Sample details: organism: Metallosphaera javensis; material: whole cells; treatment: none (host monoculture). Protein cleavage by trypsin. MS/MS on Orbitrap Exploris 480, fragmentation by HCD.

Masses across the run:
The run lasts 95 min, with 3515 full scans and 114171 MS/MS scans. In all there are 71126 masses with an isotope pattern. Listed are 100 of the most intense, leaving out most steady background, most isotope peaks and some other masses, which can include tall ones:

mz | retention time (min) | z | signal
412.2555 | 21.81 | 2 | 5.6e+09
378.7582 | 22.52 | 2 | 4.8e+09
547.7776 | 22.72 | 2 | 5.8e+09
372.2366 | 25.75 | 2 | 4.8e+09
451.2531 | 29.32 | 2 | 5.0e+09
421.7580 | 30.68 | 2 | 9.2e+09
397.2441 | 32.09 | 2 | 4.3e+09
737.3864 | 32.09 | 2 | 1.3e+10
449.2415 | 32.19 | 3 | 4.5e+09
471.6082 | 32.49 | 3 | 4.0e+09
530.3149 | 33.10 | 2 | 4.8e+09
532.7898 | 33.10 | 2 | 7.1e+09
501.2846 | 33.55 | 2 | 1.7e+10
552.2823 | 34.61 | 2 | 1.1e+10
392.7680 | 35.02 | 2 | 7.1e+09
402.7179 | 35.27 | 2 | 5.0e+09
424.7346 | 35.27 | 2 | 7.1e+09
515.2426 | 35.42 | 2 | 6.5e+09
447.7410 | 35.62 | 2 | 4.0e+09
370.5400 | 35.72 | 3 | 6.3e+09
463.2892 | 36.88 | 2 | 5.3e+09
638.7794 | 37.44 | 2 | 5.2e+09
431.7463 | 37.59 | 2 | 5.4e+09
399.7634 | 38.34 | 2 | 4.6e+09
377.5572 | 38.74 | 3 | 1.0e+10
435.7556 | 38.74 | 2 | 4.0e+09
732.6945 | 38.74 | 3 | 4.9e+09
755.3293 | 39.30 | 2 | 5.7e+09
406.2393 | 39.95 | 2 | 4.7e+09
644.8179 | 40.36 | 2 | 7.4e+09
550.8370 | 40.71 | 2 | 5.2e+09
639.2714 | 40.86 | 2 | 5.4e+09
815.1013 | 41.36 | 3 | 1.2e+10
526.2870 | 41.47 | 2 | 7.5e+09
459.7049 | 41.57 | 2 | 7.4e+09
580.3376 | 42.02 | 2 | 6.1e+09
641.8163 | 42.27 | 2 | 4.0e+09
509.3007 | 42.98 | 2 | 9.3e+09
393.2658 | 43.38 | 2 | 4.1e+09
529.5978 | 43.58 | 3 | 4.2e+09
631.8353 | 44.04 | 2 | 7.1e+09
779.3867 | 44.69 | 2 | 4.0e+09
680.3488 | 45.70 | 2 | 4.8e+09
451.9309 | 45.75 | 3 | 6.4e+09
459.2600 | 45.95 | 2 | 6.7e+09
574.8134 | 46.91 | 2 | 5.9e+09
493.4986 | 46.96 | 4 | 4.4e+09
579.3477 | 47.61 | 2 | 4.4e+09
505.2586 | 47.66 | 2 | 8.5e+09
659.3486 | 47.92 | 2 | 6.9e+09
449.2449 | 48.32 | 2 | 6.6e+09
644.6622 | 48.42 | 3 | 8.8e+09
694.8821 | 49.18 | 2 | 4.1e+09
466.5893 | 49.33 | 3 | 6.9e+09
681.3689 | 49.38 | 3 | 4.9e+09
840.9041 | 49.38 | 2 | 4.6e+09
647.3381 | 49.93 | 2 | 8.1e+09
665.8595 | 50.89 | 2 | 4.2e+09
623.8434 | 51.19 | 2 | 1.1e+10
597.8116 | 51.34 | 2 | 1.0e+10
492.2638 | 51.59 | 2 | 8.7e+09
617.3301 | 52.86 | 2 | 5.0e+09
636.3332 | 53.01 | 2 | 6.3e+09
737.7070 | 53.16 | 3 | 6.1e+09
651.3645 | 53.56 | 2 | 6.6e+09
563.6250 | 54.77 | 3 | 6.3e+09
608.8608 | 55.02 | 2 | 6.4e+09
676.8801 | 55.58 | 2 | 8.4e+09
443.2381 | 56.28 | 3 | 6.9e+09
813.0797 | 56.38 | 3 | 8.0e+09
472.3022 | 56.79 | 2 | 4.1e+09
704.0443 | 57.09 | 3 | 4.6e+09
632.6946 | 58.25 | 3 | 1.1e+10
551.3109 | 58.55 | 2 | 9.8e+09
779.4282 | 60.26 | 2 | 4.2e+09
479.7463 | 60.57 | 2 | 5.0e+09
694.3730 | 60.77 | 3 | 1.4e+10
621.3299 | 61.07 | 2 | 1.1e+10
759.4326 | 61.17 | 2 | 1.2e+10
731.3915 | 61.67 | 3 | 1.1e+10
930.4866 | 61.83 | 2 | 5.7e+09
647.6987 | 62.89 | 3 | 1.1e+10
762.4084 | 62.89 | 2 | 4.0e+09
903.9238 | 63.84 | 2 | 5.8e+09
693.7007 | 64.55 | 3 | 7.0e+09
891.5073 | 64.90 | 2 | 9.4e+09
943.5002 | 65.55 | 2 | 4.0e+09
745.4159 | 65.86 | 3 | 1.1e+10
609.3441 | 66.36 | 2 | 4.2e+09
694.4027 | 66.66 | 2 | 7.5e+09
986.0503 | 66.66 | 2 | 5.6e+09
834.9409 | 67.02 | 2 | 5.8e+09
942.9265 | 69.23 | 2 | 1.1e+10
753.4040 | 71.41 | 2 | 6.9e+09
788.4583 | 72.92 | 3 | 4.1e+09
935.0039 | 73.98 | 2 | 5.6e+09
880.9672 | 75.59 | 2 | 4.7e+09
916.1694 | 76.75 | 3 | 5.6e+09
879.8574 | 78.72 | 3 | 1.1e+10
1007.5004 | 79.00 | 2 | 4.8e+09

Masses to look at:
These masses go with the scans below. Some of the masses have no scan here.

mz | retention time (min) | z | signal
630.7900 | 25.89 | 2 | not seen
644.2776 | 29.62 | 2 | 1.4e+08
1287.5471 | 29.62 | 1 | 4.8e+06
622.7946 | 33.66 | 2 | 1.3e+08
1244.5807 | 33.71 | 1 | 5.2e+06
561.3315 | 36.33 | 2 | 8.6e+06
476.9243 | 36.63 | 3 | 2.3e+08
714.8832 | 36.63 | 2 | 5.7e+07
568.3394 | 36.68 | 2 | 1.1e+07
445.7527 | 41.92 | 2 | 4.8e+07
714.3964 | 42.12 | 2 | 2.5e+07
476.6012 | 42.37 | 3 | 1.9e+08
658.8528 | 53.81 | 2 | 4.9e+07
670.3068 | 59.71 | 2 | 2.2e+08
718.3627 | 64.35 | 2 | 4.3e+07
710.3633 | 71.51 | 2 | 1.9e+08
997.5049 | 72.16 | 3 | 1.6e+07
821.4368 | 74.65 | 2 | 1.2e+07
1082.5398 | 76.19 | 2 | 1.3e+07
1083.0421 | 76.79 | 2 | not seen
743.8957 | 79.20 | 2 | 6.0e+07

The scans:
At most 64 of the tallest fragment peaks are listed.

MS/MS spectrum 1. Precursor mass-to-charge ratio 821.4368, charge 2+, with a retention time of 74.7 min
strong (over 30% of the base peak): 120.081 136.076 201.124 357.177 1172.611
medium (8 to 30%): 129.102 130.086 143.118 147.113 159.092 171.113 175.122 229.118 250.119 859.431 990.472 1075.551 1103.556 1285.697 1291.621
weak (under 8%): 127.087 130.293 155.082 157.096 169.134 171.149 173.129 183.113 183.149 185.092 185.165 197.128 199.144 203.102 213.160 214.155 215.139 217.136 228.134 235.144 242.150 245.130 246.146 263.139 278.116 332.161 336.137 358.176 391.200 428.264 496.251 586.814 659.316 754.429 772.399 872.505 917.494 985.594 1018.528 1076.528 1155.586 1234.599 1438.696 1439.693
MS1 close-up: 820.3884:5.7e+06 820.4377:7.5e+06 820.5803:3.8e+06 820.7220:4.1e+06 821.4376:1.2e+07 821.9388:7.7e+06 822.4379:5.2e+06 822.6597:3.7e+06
Possible identities: {"DIQIPGTYYVAFVR": "99%"}
Fragment assignments:
* 120.08 = Imm-F
* 127.09 = int PG-CO
* 136.08 = Imm-Y
* 143.12 = int VA-CO
* 155.08 = int PG
* 171.11 = int VA
* 175.12 = y(1)
* 201.12 = a(2)
* 214.16 = int IQ-CO
* 229.12 = b(2)
* 235.14 = int YV-CO
* 242.15 = int IQ
* 263.14 = int YV
* 357.18 = b(3)
* 586.81 = y(10)++
* 754.43 = y(6)
* 917.49 = y(7)
* 1018.53 = y(8)
* 1075.55 = y(9)
* 1155.59 = y(10)-NH3
* 1172.61 = y(10)
* 1285.70 = y(11)

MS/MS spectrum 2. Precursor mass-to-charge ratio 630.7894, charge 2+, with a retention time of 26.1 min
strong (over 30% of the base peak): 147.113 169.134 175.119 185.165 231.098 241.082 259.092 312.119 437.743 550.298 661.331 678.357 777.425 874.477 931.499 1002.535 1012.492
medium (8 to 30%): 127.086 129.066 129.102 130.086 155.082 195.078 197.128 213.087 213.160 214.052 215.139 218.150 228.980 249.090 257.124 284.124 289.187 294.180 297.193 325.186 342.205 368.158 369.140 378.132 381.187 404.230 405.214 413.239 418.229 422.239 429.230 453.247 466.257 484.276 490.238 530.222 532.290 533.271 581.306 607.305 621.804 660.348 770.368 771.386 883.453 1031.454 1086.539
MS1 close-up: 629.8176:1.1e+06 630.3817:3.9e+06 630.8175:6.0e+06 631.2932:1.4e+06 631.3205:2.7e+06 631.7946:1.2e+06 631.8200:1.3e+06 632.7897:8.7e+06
Possible identities: {"TM(+15.99)ELYTETTR": "90%"}
Fragment assignments:
* 175.12 = y(1)
* 249.09 = b(2)
* 378.13 = b(3)
* 607.31 = y(5)
* 770.37 = y(6)
* 883.45 = y(7)
* 1012.49 = y(8)
Apparently also in the isolation window: EEAGPVQQQFK (2+, m/z 630.81): y(1) 147.11, b(2) 259.09, y(2) 294.18, y(3) 422.24, y(4) 550.30, y(5) 678.36, y(6) 777.43, y(7) 874.48, y(8) 931.50, y(9) 1002.54

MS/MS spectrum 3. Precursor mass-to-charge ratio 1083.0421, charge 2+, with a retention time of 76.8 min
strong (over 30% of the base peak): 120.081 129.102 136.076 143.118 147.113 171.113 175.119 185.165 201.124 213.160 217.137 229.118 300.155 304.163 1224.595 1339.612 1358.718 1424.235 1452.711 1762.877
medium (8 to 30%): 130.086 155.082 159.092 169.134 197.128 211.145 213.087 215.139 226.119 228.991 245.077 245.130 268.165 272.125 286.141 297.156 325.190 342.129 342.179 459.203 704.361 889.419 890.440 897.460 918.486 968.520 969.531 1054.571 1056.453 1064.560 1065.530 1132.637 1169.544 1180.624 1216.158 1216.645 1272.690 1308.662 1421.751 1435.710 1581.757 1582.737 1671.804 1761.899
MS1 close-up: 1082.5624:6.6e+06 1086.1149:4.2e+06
Possible identities: {"VIVDGVELDGTWNAFMIER with an M+1 precursor": "90%"}
Fragment assignments:
* 120.08 = Imm-F
* 159.09 = Imm-W
* 175.12 = y(1)
* 185.17 = a(2)
* 213.16 = b(2)
* 272.13 = int VDG
* 286.14 = int GVE
* 304.16 = y(2)
* 459.20 = int GTWN
* 1224.60 = y(10)
* 1339.61 = y(11)
* 1452.71 = y(12)
* 1581.76 = y(13)

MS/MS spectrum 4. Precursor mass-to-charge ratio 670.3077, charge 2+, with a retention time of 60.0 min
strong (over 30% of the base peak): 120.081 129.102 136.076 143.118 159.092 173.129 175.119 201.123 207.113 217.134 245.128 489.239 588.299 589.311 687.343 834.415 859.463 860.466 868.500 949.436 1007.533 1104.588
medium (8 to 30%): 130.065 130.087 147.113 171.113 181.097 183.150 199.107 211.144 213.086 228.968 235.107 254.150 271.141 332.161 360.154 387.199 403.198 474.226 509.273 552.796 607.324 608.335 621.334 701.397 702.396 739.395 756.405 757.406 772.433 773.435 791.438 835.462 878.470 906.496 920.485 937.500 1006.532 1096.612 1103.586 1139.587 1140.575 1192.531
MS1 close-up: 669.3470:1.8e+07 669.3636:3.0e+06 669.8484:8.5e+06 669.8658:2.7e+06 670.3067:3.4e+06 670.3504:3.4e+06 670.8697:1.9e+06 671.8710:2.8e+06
Possible identities: {"FGWDFVNSPDR": "99%"}
Fragment assignments:
* 120.08 = Imm-F
* 159.09 = Imm-W
* 175.12 = y(1)
* 387.20 = y(3)
* 474.23 = y(4)
* 687.34 = y(6)
* 834.42 = y(7)
* 949.44 = y(8)
* 1192.53 = y(10)

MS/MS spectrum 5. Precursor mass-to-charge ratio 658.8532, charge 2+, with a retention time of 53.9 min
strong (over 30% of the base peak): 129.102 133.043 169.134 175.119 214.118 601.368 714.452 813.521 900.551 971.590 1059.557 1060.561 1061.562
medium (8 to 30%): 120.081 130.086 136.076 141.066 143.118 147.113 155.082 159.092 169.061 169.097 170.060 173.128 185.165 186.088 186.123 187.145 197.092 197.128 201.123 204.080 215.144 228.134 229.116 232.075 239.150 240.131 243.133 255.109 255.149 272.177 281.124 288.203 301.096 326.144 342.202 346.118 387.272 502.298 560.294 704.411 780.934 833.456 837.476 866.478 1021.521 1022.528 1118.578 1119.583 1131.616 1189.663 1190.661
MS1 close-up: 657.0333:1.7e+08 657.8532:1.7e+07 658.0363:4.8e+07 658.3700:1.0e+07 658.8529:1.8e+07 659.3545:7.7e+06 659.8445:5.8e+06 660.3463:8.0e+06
Possible identities: {"ANC(+57.02)ASVLVDVIR": "99%"}
Fragment assignments:
* 133.04 = Imm-C(cam)
* 169.06 = b(2)-NH3
* 175.12 = y(1)
* 186.09 = b(2)
* 288.20 = y(2)
* 346.12 = b(3)
* 387.27 = y(3)
* 502.30 = y(4)
* 601.37 = y(5)
* 714.45 = y(6)
* 813.52 = y(7)
* 900.55 = y(8)
* 971.59 = y(9)
* 1131.62 = y(10)

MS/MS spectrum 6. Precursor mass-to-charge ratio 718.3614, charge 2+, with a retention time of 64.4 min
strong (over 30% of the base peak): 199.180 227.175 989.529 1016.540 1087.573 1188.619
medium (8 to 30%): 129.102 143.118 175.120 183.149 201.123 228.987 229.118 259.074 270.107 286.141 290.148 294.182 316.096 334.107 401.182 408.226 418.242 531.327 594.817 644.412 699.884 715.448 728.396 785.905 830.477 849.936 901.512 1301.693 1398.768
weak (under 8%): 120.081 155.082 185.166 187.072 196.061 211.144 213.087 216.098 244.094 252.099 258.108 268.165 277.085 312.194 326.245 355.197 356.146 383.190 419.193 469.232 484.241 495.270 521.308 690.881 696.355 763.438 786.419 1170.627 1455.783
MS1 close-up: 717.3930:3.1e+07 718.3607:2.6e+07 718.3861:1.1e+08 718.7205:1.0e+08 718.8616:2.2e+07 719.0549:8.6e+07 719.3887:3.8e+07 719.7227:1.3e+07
Possible identities: {"EM(+15.99)GIPEELLNFK": "90%"}
Fragment assignments:
* 120.08 = Imm-F
* 129.10 = y(1)-H2O
* 213.09 = b(2)-CH4SO
* 259.07 = b(2)-H2O
* 270.11 = b(3)-CH4SO
* 277.09 = b(2)
* 294.18 = y(2)
* 316.10 = b(3)-H2O
* 334.11 = b(3)
* 408.23 = y(3)
* 495.27 = y(8)++
* 521.31 = y(4)
* 763.44 = y(6)
* 989.53 = y(8)

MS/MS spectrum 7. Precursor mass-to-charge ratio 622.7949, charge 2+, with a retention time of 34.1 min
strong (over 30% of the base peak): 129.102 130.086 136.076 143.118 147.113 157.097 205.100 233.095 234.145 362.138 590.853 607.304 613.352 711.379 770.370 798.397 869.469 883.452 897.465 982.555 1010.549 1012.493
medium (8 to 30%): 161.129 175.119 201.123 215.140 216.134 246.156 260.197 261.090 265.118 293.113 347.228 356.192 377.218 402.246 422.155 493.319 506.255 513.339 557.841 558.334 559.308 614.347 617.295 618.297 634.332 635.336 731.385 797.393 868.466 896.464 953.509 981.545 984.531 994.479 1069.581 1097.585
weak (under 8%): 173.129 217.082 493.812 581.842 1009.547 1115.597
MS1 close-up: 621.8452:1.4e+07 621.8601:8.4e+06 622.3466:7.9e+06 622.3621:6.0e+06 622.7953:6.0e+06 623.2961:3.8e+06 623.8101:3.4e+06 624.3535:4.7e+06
Relative to scan 2, this peptide measures about 15.99 Da lighter. Shared peaks include that scan's y(1), y(5), y(6), y(7) and y(8). Shifted by that mass: that scan's b(2) to 233.10, b(3) to 362.14.
Possible identities: {"TMELYTETTR": "99%"}
Fragment assignments:
* 136.08 = Imm-Y
* 175.12 = y(1)
* 205.10 = a(2)
* 233.10 = b(2)
* 362.14 = b(3)
* 377.22 = y(3)
* 506.26 = y(4)
* 607.30 = y(5)
* 770.37 = y(6)
* 883.45 = y(7)
* 994.48 = y(8)-H2O
* 1012.49 = y(8)

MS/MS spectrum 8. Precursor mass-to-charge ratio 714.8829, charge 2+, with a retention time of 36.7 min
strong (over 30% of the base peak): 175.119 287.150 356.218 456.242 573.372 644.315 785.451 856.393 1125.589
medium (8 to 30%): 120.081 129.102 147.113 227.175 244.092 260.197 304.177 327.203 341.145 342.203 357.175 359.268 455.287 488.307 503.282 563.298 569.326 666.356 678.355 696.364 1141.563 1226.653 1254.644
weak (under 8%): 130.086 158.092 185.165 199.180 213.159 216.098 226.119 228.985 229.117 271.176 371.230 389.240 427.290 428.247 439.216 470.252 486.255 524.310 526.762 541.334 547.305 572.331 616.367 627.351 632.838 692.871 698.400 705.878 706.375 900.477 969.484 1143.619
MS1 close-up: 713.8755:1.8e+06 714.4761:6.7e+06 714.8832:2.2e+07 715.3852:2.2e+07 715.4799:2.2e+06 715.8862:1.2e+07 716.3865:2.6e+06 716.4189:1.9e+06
Possible identities: {"FRPQDPDLTAIR": "99%"}
Fragment assignments:
* 120.08 = Imm-F
* 158.09 = y(1)-NH3
* 175.12 = y(1)
* 216.10 = int QD-CO
* 226.12 = int PQ
* 229.12 = int DL
* 244.09 = int QD
* 271.18 = y(2)-NH3
* 287.15 = b(2)-NH3
* 304.18 = b(2)
* 341.15 = int PQD
* 526.76 = b(9)-H2O++
* 563.30 = y(10)++
* 573.37 = y(5)
* 632.84 = y(11)-NH3++
* 644.32 = b(5)
* 705.88 = parent-H2O++
* 706.38 = parent-NH3++
* 785.45 = y(7)
* 856.39 = b(7)
* 900.48 = y(8)
* 969.48 = b(8)
* 1125.59 = y(10)
* 1141.56 = b(10)
* 1226.65 = a(11)
* 1254.64 = b(11)

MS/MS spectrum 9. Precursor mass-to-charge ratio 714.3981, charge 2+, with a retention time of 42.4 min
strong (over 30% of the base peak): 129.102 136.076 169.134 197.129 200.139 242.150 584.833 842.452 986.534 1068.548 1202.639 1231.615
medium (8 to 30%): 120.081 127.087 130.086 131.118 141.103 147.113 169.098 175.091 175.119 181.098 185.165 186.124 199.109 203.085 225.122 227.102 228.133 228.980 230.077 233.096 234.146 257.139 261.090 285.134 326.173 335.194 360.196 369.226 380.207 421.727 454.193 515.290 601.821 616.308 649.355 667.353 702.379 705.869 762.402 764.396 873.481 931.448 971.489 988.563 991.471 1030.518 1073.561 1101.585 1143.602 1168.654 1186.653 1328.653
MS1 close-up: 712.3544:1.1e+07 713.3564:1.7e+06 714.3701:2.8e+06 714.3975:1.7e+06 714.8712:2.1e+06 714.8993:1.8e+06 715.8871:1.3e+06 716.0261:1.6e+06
Possible identities: {"IQLSPSHIELYK": "90%"}
Fragment assignments:
* 129.10 = y(1)-H2O
* 130.09 = y(1)-NH3
* 136.08 = Imm-Y
* 147.11 = y(1)
* 225.12 = b(2)-NH3
* 242.15 = b(2)
* 986.53 = y(8)
* 1073.56 = y(9)
* 1101.59 = b(10)-NH3
* 1186.65 = y(10)

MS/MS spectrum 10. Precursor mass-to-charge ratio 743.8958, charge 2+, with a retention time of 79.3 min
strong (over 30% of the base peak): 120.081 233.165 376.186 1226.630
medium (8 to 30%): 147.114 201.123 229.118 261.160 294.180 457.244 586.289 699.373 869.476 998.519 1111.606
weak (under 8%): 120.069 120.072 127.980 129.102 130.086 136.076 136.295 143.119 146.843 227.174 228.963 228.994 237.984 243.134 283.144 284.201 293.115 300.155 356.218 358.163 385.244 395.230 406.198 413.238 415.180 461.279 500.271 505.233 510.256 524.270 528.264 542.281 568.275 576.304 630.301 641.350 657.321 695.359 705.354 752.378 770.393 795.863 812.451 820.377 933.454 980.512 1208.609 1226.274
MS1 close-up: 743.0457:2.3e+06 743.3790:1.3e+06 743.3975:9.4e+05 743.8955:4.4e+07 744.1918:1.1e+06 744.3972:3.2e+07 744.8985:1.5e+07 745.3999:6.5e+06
Possible identities: {"FIDLEGLLEYFK": "99%"}
Fragment assignments:
* 120.08 = Imm-F
* 129.10 = y(1)-H2O
* 130.09 = y(1)-NH3
* 136.08 = Imm-Y
* 147.11 = y(1)
* 201.12 = int ID-CO
* 227.17 = int LL
* 229.12 = int ID
* 233.17 = a(2)
* 243.13 = int LE
* 261.16 = b(2)
* 293.12 = int EY
* 294.18 = y(2)
* 300.16 = int LEG
* 356.22 = int LLE
* 358.16 = int DLE
* 376.19 = b(3)
* 406.20 = int LEY
* 413.24 = int LEGL
* 415.18 = int DLEG
* 457.24 = y(3)
* 568.28 = y(4)-H2O
* 586.29 = y(4)
* 657.32 = b(6)-H2O
* 699.37 = y(5)
* 812.45 = y(6)
* 869.48 = y(7)
* 980.51 = y(8)-H2O
* 998.52 = y(8)
* 1111.61 = y(9)
* 1208.61 = y(10)-H2O
* 1226.63 = y(10)

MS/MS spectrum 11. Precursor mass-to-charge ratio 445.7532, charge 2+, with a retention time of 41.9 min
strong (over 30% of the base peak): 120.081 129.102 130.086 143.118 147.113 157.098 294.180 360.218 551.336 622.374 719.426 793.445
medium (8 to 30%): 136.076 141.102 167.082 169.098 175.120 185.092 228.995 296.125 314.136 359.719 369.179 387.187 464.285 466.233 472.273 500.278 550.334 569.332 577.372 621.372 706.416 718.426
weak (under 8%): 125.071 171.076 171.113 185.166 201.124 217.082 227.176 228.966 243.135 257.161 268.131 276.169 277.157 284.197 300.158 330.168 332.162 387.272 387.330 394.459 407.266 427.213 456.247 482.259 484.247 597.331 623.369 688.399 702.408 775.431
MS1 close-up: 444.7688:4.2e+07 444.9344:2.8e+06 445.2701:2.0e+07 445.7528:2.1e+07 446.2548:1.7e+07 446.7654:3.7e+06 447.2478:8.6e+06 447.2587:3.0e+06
Possible identities: {"PSELGLFK": "99%"}
Fragment assignments:
* 120.08 = Imm-F
* 129.10 = y(1)-H2O
* 130.09 = y(1)-NH3
* 143.12 = int LG-CO
* 147.11 = y(1)
* 157.10 = a(2)
* 167.08 = b(2)-H2O
* 171.11 = int LG
* 185.09 = b(2)
* 217.08 = int SE
* 243.14 = int EL
* 276.17 = y(2)-H2O
* 277.16 = y(2)-NH3
* 284.20 = int LGL
* 294.18 = y(2)
* 296.13 = b(3)-H2O
* 300.16 = int ELG
* 314.14 = b(3)
* 330.17 = int SEL
* 387.19 = int SELG
* 407.27 = y(3)
* 427.21 = b(4)
* 456.25 = a(5)
* 464.29 = y(4)
* 466.23 = b(5)-H2O
* 484.25 = b(5)
* 569.33 = a(6)
* 577.37 = y(5)
* 597.33 = b(6)
* 688.40 = y(6)-H2O
* 706.42 = y(6)
* 775.43 = y(7)-H2O
* 793.45 = y(7)

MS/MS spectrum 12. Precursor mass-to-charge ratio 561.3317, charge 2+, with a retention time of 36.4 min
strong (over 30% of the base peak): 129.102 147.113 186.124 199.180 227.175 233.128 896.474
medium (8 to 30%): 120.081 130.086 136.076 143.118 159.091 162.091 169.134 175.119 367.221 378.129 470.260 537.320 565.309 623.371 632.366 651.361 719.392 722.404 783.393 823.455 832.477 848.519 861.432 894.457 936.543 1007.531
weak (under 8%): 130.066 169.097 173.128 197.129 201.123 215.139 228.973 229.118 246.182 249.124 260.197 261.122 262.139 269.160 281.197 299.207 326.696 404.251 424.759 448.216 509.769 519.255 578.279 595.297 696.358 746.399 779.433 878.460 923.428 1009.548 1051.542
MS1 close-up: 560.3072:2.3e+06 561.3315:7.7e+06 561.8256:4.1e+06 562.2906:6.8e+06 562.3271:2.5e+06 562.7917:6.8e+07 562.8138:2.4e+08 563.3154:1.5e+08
Possible identities: {"GKITFDTLVK": "90%"}
Fragment assignments:
* 120.08 = Imm-F
* 129.10 = y(1)-H2O
* 130.09 = y(1)-NH3
* 147.11 = y(1)
* 169.10 = b(2)-NH3
* 186.12 = b(2)
* 246.18 = y(2)
* 281.20 = b(3)-H2O
* 299.21 = b(3)
* 722.40 = y(6)
* 823.46 = y(7)
* 936.54 = y(8)

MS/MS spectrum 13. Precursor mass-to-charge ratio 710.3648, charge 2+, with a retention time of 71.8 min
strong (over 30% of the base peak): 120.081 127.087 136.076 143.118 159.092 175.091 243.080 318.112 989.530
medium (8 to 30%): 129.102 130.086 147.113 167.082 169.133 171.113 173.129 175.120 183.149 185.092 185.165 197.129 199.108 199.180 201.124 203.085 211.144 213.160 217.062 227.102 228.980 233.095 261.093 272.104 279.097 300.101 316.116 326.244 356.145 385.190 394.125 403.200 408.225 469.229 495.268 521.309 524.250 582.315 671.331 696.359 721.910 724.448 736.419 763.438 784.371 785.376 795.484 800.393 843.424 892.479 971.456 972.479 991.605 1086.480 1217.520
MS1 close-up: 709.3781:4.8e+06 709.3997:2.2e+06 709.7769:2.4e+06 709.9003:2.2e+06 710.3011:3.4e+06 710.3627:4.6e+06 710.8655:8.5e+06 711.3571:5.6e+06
Relative to scan 6, this peptide measures about 15.99 Da lighter. Recurring here: scan 6's y(3), y(4), y(6), y(8) and y(8)++. Moved by the same mass: that scan's b(2) to 261.09, b(3) to 318.11.
Possible identities: {"EMGIPEELLNFK": "99%"}
Fragment assignments:
* 120.08 = Imm-F
* 129.10 = y(1)-H2O
* 130.09 = y(1)-NH3
* 147.11 = y(1)
* 233.10 = a(2)
* 243.08 = b(2)-H2O
* 261.09 = b(2)
* 300.10 = b(3)-H2O
* 318.11 = b(3)
* 356.15 = int PEE
* 408.23 = y(3)
* 469.23 = int IPEE
* 495.27 = y(8)++
* 521.31 = y(4)
* 582.32 = int PEELL
* 696.36 = int PEELLN
* 763.44 = y(6)
* 892.48 = y(7)
* 989.53 = y(8)

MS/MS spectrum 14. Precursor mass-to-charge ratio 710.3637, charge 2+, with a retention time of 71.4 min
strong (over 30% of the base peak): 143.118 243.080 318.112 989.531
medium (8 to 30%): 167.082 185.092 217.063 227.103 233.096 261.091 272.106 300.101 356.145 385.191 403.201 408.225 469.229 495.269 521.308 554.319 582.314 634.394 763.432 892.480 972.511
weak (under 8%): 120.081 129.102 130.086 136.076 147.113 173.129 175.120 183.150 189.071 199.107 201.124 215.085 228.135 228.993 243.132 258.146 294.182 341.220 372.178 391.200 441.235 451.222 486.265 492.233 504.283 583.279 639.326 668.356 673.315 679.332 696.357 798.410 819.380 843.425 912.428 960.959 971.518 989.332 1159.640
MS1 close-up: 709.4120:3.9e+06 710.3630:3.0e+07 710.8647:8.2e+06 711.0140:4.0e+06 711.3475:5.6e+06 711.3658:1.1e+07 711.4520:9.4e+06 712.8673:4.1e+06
The same precursor as scan 13 and at about the same time. Shared peaks include that scan's b(3), y(1), y(3), y(4), y(6), y(7), y(8) and y(8)++.
Possible identities: {"EMGIPEELLNFK": "99%"}
Fragment assignments:
* 120.08 = Imm-F
* 129.10 = y(1)-H2O
* 130.09 = y(1)-NH3
* 147.11 = y(1)
* 189.07 = int MG
* 199.11 = int PE-CO
* 227.10 = int PE
* 228.14 = int LN
* 233.10 = a(2)
* 243.08 = b(2)-H2O
* 243.13 = int EL
* 261.09 = b(2)
* 294.18 = y(2)
* 300.10 = b(3)-H2O
* 318.11 = b(3)
* 341.22 = int LLN
* 356.15 = int PEE
* 372.18 = int EEL
* 391.20 = y(3)-NH3
* 408.23 = y(3)
* 469.23 = int IPEE
* 486.27 = y(8)-H2O++
* 495.27 = y(8)++
* 504.28 = y(4)-NH3
* 521.31 = y(4)
* 582.31 = int PEELL
* 634.39 = y(5)
* 696.36 = int PEELLN
* 763.43 = y(6)
* 892.48 = y(7)
* 971.52 = y(8)-H2O
* 972.51 = y(8)-NH3
* 989.53 = y(8)
* 1159.64 = y(10)

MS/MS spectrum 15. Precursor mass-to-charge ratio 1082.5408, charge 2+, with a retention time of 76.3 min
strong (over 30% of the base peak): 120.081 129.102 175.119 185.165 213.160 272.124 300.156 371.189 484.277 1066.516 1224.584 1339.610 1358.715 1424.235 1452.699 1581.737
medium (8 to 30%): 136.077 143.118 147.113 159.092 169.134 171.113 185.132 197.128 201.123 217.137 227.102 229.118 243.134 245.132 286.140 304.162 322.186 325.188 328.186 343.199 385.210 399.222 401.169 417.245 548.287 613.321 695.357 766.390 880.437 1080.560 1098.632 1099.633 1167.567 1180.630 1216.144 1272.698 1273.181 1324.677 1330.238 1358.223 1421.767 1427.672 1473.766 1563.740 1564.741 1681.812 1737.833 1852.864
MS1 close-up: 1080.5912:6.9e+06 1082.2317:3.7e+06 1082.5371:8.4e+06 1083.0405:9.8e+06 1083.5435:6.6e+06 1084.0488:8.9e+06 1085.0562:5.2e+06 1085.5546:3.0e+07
Possible identities: {"VIVDGVELDGTWNAFMIER": "99%"}
Fragment assignments:
* 120.08 = Imm-F
* 159.09 = Imm-W
* 175.12 = y(1)
* 185.17 = a(2)
* 201.12 = int VE-CO
* 213.16 = b(2)
* 217.14 = int MI-CO
* 229.12 = int VE
* 243.13 = int EL
* 245.13 = int MI
* 272.12 = int VDG
* 286.14 = int GVE
* 304.16 = y(2)
* 328.19 = int IVD
* 385.21 = int IVDG
* 399.22 = int GVEL
* 401.17 = int DGVE
* 417.25 = y(3)
* 484.28 = b(5)
* 548.29 = y(4)
* 695.36 = y(5)
* 766.39 = y(6)
* 880.44 = y(7)
* 1066.52 = y(8)
* 1080.56 = b(11)-H2O
* 1167.57 = y(9)
* 1224.58 = y(10)
* 1339.61 = y(11)
* 1452.70 = y(12)
* 1563.74 = y(13)-H2O
* 1564.74 = y(13)-H2O isotope
* 1581.74 = y(13)
* 1737.83 = y(15)
* 1852.86 = y(16)

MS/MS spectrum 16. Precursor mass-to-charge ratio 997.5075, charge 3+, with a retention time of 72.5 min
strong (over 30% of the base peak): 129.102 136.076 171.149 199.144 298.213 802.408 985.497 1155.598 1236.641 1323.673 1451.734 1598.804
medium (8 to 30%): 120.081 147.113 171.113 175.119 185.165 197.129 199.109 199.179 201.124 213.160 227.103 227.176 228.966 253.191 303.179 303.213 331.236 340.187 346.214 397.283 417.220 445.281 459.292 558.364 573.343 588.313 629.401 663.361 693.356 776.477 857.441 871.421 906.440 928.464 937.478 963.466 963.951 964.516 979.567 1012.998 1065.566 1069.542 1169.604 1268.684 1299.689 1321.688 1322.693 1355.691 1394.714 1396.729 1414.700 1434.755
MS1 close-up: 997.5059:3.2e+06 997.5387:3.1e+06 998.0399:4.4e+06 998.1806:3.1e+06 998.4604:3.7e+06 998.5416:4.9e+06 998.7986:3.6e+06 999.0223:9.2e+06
Possible identities: no peptide assigned

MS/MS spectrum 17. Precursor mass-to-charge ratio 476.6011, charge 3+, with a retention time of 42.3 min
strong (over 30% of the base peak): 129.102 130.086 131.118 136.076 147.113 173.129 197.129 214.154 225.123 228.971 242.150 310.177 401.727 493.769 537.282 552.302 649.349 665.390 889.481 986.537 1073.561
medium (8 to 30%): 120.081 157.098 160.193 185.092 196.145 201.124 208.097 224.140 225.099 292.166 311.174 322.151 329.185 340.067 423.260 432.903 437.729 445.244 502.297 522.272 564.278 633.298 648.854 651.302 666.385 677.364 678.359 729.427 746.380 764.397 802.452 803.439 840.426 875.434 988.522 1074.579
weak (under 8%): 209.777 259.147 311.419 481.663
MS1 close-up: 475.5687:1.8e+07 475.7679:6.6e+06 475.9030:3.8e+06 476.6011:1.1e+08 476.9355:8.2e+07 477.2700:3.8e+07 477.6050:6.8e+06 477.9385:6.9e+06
Same neutral mass as scan 9, at another charge and at about the same time. Recurring here: that scan's b(2), y(1), y(8) and y(9).
Possible identities: {"IQLSPSHIELYK": "99%"}
Fragment assignments:
* 129.10 = y(1)-H2O
* 130.09 = y(1)-NH3
* 136.08 = Imm-Y
* 147.11 = y(1)
* 157.10 = int SP-CO
* 173.13 = int LS-CO
* 185.09 = int SP
* 201.12 = int LS
* 214.15 = a(2)
* 224.14 = b(2)-H2O
* 225.10 = int SH
* 225.12 = b(2)-NH3
* 242.15 = b(2)
* 292.17 = y(2)-H2O
* 310.18 = y(2)
* 311.17 = int QLS-H2O
* 322.15 = int PSH
* 329.19 = int QLS
* 401.73 = y(6)++
* 423.26 = y(3)
* 445.24 = y(7)++
* 493.77 = y(8)++
* 537.28 = y(9)++
* 552.30 = y(4)
* 564.28 = int PSHIE
* 648.85 = y(11)-H2O++
* 649.35 = y(11)-NH3++
* 665.39 = y(5)
* 677.36 = int PSHIEL
* 746.38 = b(7)-NH3
* 802.45 = y(6)
* 889.48 = y(7)
* 986.54 = y(8)
* 988.52 = b(9)-NH3
* 1073.56 = y(9)

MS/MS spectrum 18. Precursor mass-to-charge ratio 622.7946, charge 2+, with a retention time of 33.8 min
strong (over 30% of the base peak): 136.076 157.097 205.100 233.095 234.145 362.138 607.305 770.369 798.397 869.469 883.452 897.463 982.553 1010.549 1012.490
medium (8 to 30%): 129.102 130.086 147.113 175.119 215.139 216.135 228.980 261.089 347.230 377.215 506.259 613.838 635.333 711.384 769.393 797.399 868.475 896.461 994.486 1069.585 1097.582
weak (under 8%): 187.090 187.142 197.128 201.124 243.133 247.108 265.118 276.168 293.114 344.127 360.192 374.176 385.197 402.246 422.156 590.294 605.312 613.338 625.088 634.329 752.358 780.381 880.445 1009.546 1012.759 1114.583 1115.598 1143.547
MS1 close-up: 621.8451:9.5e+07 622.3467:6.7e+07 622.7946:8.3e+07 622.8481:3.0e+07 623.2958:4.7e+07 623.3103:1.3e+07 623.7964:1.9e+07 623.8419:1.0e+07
Same precursor as scan 7 and at about the same time. Shared peaks include scan 7's b(3), y(1), y(3), y(4), y(5), y(6), y(7) and y(8).
Possible identities: {"TMELYTETTR": "99%"}
Fragment assignments:
* 136.08 = Imm-Y
* 175.12 = y(1)
* 205.10 = a(2)
* 215.14 = int EL-CO
* 233.10 = b(2)
* 243.13 = int EL
* 247.11 = int YT-H2O
* 261.09 = int ME
* 265.12 = int YT
* 276.17 = y(2)
* 344.13 = b(3)-H2O
* 360.19 = y(3)-NH3
* 362.14 = b(3)
* 374.18 = int MEL
* 377.22 = y(3)
* 506.26 = y(4)
* 607.31 = y(5)
* 752.36 = y(6)-H2O
* 770.37 = y(6)
* 883.45 = y(7)
* 994.49 = y(8)-H2O
* 1012.49 = y(8)
* 1143.55 = y(9)

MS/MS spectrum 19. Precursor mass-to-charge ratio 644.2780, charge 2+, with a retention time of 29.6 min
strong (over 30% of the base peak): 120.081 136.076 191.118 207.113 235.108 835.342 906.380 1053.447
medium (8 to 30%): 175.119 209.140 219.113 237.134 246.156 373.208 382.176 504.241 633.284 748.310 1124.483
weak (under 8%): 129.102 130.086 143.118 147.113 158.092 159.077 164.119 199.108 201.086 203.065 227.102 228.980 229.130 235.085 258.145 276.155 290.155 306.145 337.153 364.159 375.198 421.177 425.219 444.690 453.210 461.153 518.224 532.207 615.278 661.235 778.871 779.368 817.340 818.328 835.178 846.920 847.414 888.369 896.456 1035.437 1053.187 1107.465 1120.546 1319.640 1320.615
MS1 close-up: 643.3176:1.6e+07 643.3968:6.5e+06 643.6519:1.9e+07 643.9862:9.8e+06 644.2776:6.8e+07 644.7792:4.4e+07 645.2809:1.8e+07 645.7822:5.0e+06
Possible identities: {"YAFASDEEEAR": "99%"}
Fragment assignments:
* 120.08 = Imm-F
* 136.08 = Imm-Y
* 158.09 = y(1)-NH3
* 159.08 = int AS
* 175.12 = y(1)
* 191.12 = int AF-CO
* 201.09 = int EA
* 203.07 = int SD
* 207.11 = a(2)
* 219.11 = int AF
* 229.13 = y(2)-NH3
* 235.11 = b(2)
* 246.16 = y(2)
* 306.15 = int FAS
* 375.20 = y(3)
* 382.18 = b(3)
* 425.22 = a(4)
* 444.69 = y(8)-H2O++
* 453.21 = b(4)
* 461.15 = int SDEE
* 504.24 = y(4)
* 518.22 = y(9)-H2O++
* 615.28 = y(5)-H2O
* 633.28 = y(5)
* 748.31 = y(6)
* 835.34 = y(7)
* 888.37 = y(8)-H2O
* 906.38 = y(8)
* 1035.44 = y(9)-H2O
* 1053.45 = y(9)
* 1107.47 = y(10)-NH3
* 1124.48 = y(10)

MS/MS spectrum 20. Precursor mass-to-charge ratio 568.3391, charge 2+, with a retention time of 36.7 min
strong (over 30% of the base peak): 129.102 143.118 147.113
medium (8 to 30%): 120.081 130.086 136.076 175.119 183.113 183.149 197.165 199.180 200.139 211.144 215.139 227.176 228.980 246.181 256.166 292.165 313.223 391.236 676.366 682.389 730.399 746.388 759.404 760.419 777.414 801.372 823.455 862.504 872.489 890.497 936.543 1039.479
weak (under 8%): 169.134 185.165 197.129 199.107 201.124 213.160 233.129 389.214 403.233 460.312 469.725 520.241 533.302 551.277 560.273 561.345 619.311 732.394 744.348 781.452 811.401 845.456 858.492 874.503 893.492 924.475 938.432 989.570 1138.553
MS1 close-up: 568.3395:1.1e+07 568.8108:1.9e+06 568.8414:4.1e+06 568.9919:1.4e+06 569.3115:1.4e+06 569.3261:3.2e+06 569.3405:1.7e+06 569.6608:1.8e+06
Relative to scan 12, the neutral mass is about 14.01 Da heavier. Recurring here: scan 12's y(1), y(2), y(7) and y(8). Shifted by that mass: that scan's b(2) to 200.14, b(3) to 313.22.
Possible identities: {"GK(+14.02)ITFDTLVK": "90%"}
Fragment assignments:
* 120.08 = Imm-F
* 129.10 = y(1)-H2O
* 130.09 = y(1)-NH3
* 147.11 = y(1)
* 183.11 = b(2)-NH3
* 200.14 = b(2)
* 246.18 = y(2)
* 313.22 = b(3)
* 389.21 = b(7)++
* 460.31 = y(4)
* 676.37 = b(6)
* 759.40 = b(7)-H2O
* 777.41 = b(7)
* 823.46 = y(7)
* 862.50 = a(8)
* 872.49 = b(8)-H2O
* 890.50 = b(8)
* 936.54 = y(8)
* 989.57 = b(9)

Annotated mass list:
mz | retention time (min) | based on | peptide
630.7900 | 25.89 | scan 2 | TM(+15.99)ELYTETTR
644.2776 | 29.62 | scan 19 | YAFASDEEEAR
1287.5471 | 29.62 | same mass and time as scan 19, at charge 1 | YAFASDEEEAR
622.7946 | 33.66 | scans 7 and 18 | TMELYTETTR
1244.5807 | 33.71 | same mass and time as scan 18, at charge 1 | TMELYTETTR
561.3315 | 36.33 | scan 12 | GKITFDTLVK
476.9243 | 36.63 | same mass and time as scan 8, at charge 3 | FRPQDPDLTAIR
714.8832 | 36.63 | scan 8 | FRPQDPDLTAIR
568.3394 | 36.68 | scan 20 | GK(+14.02)ITFDTLVK
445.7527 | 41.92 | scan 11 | PSELGLFK
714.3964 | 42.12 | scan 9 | IQLSPSHIELYK
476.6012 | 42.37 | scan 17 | IQLSPSHIELYK
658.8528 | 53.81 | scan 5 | ANC(+57.02)ASVLVDVIR
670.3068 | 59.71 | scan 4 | FGWDFVNSPDR
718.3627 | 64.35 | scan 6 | EM(+15.99)GIPEELLNFK
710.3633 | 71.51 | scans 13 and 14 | EMGIPEELLNFK
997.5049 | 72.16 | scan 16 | unlabelled
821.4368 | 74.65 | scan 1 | DIQIPGTYYVAFVR
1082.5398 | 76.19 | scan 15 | VIVDGVELDGTWNAFMIER
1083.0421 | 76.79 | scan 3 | VIVDGVELDGTWNAFMIER with an M+1 precursor
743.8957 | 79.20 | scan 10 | FIDLEGLLEYFK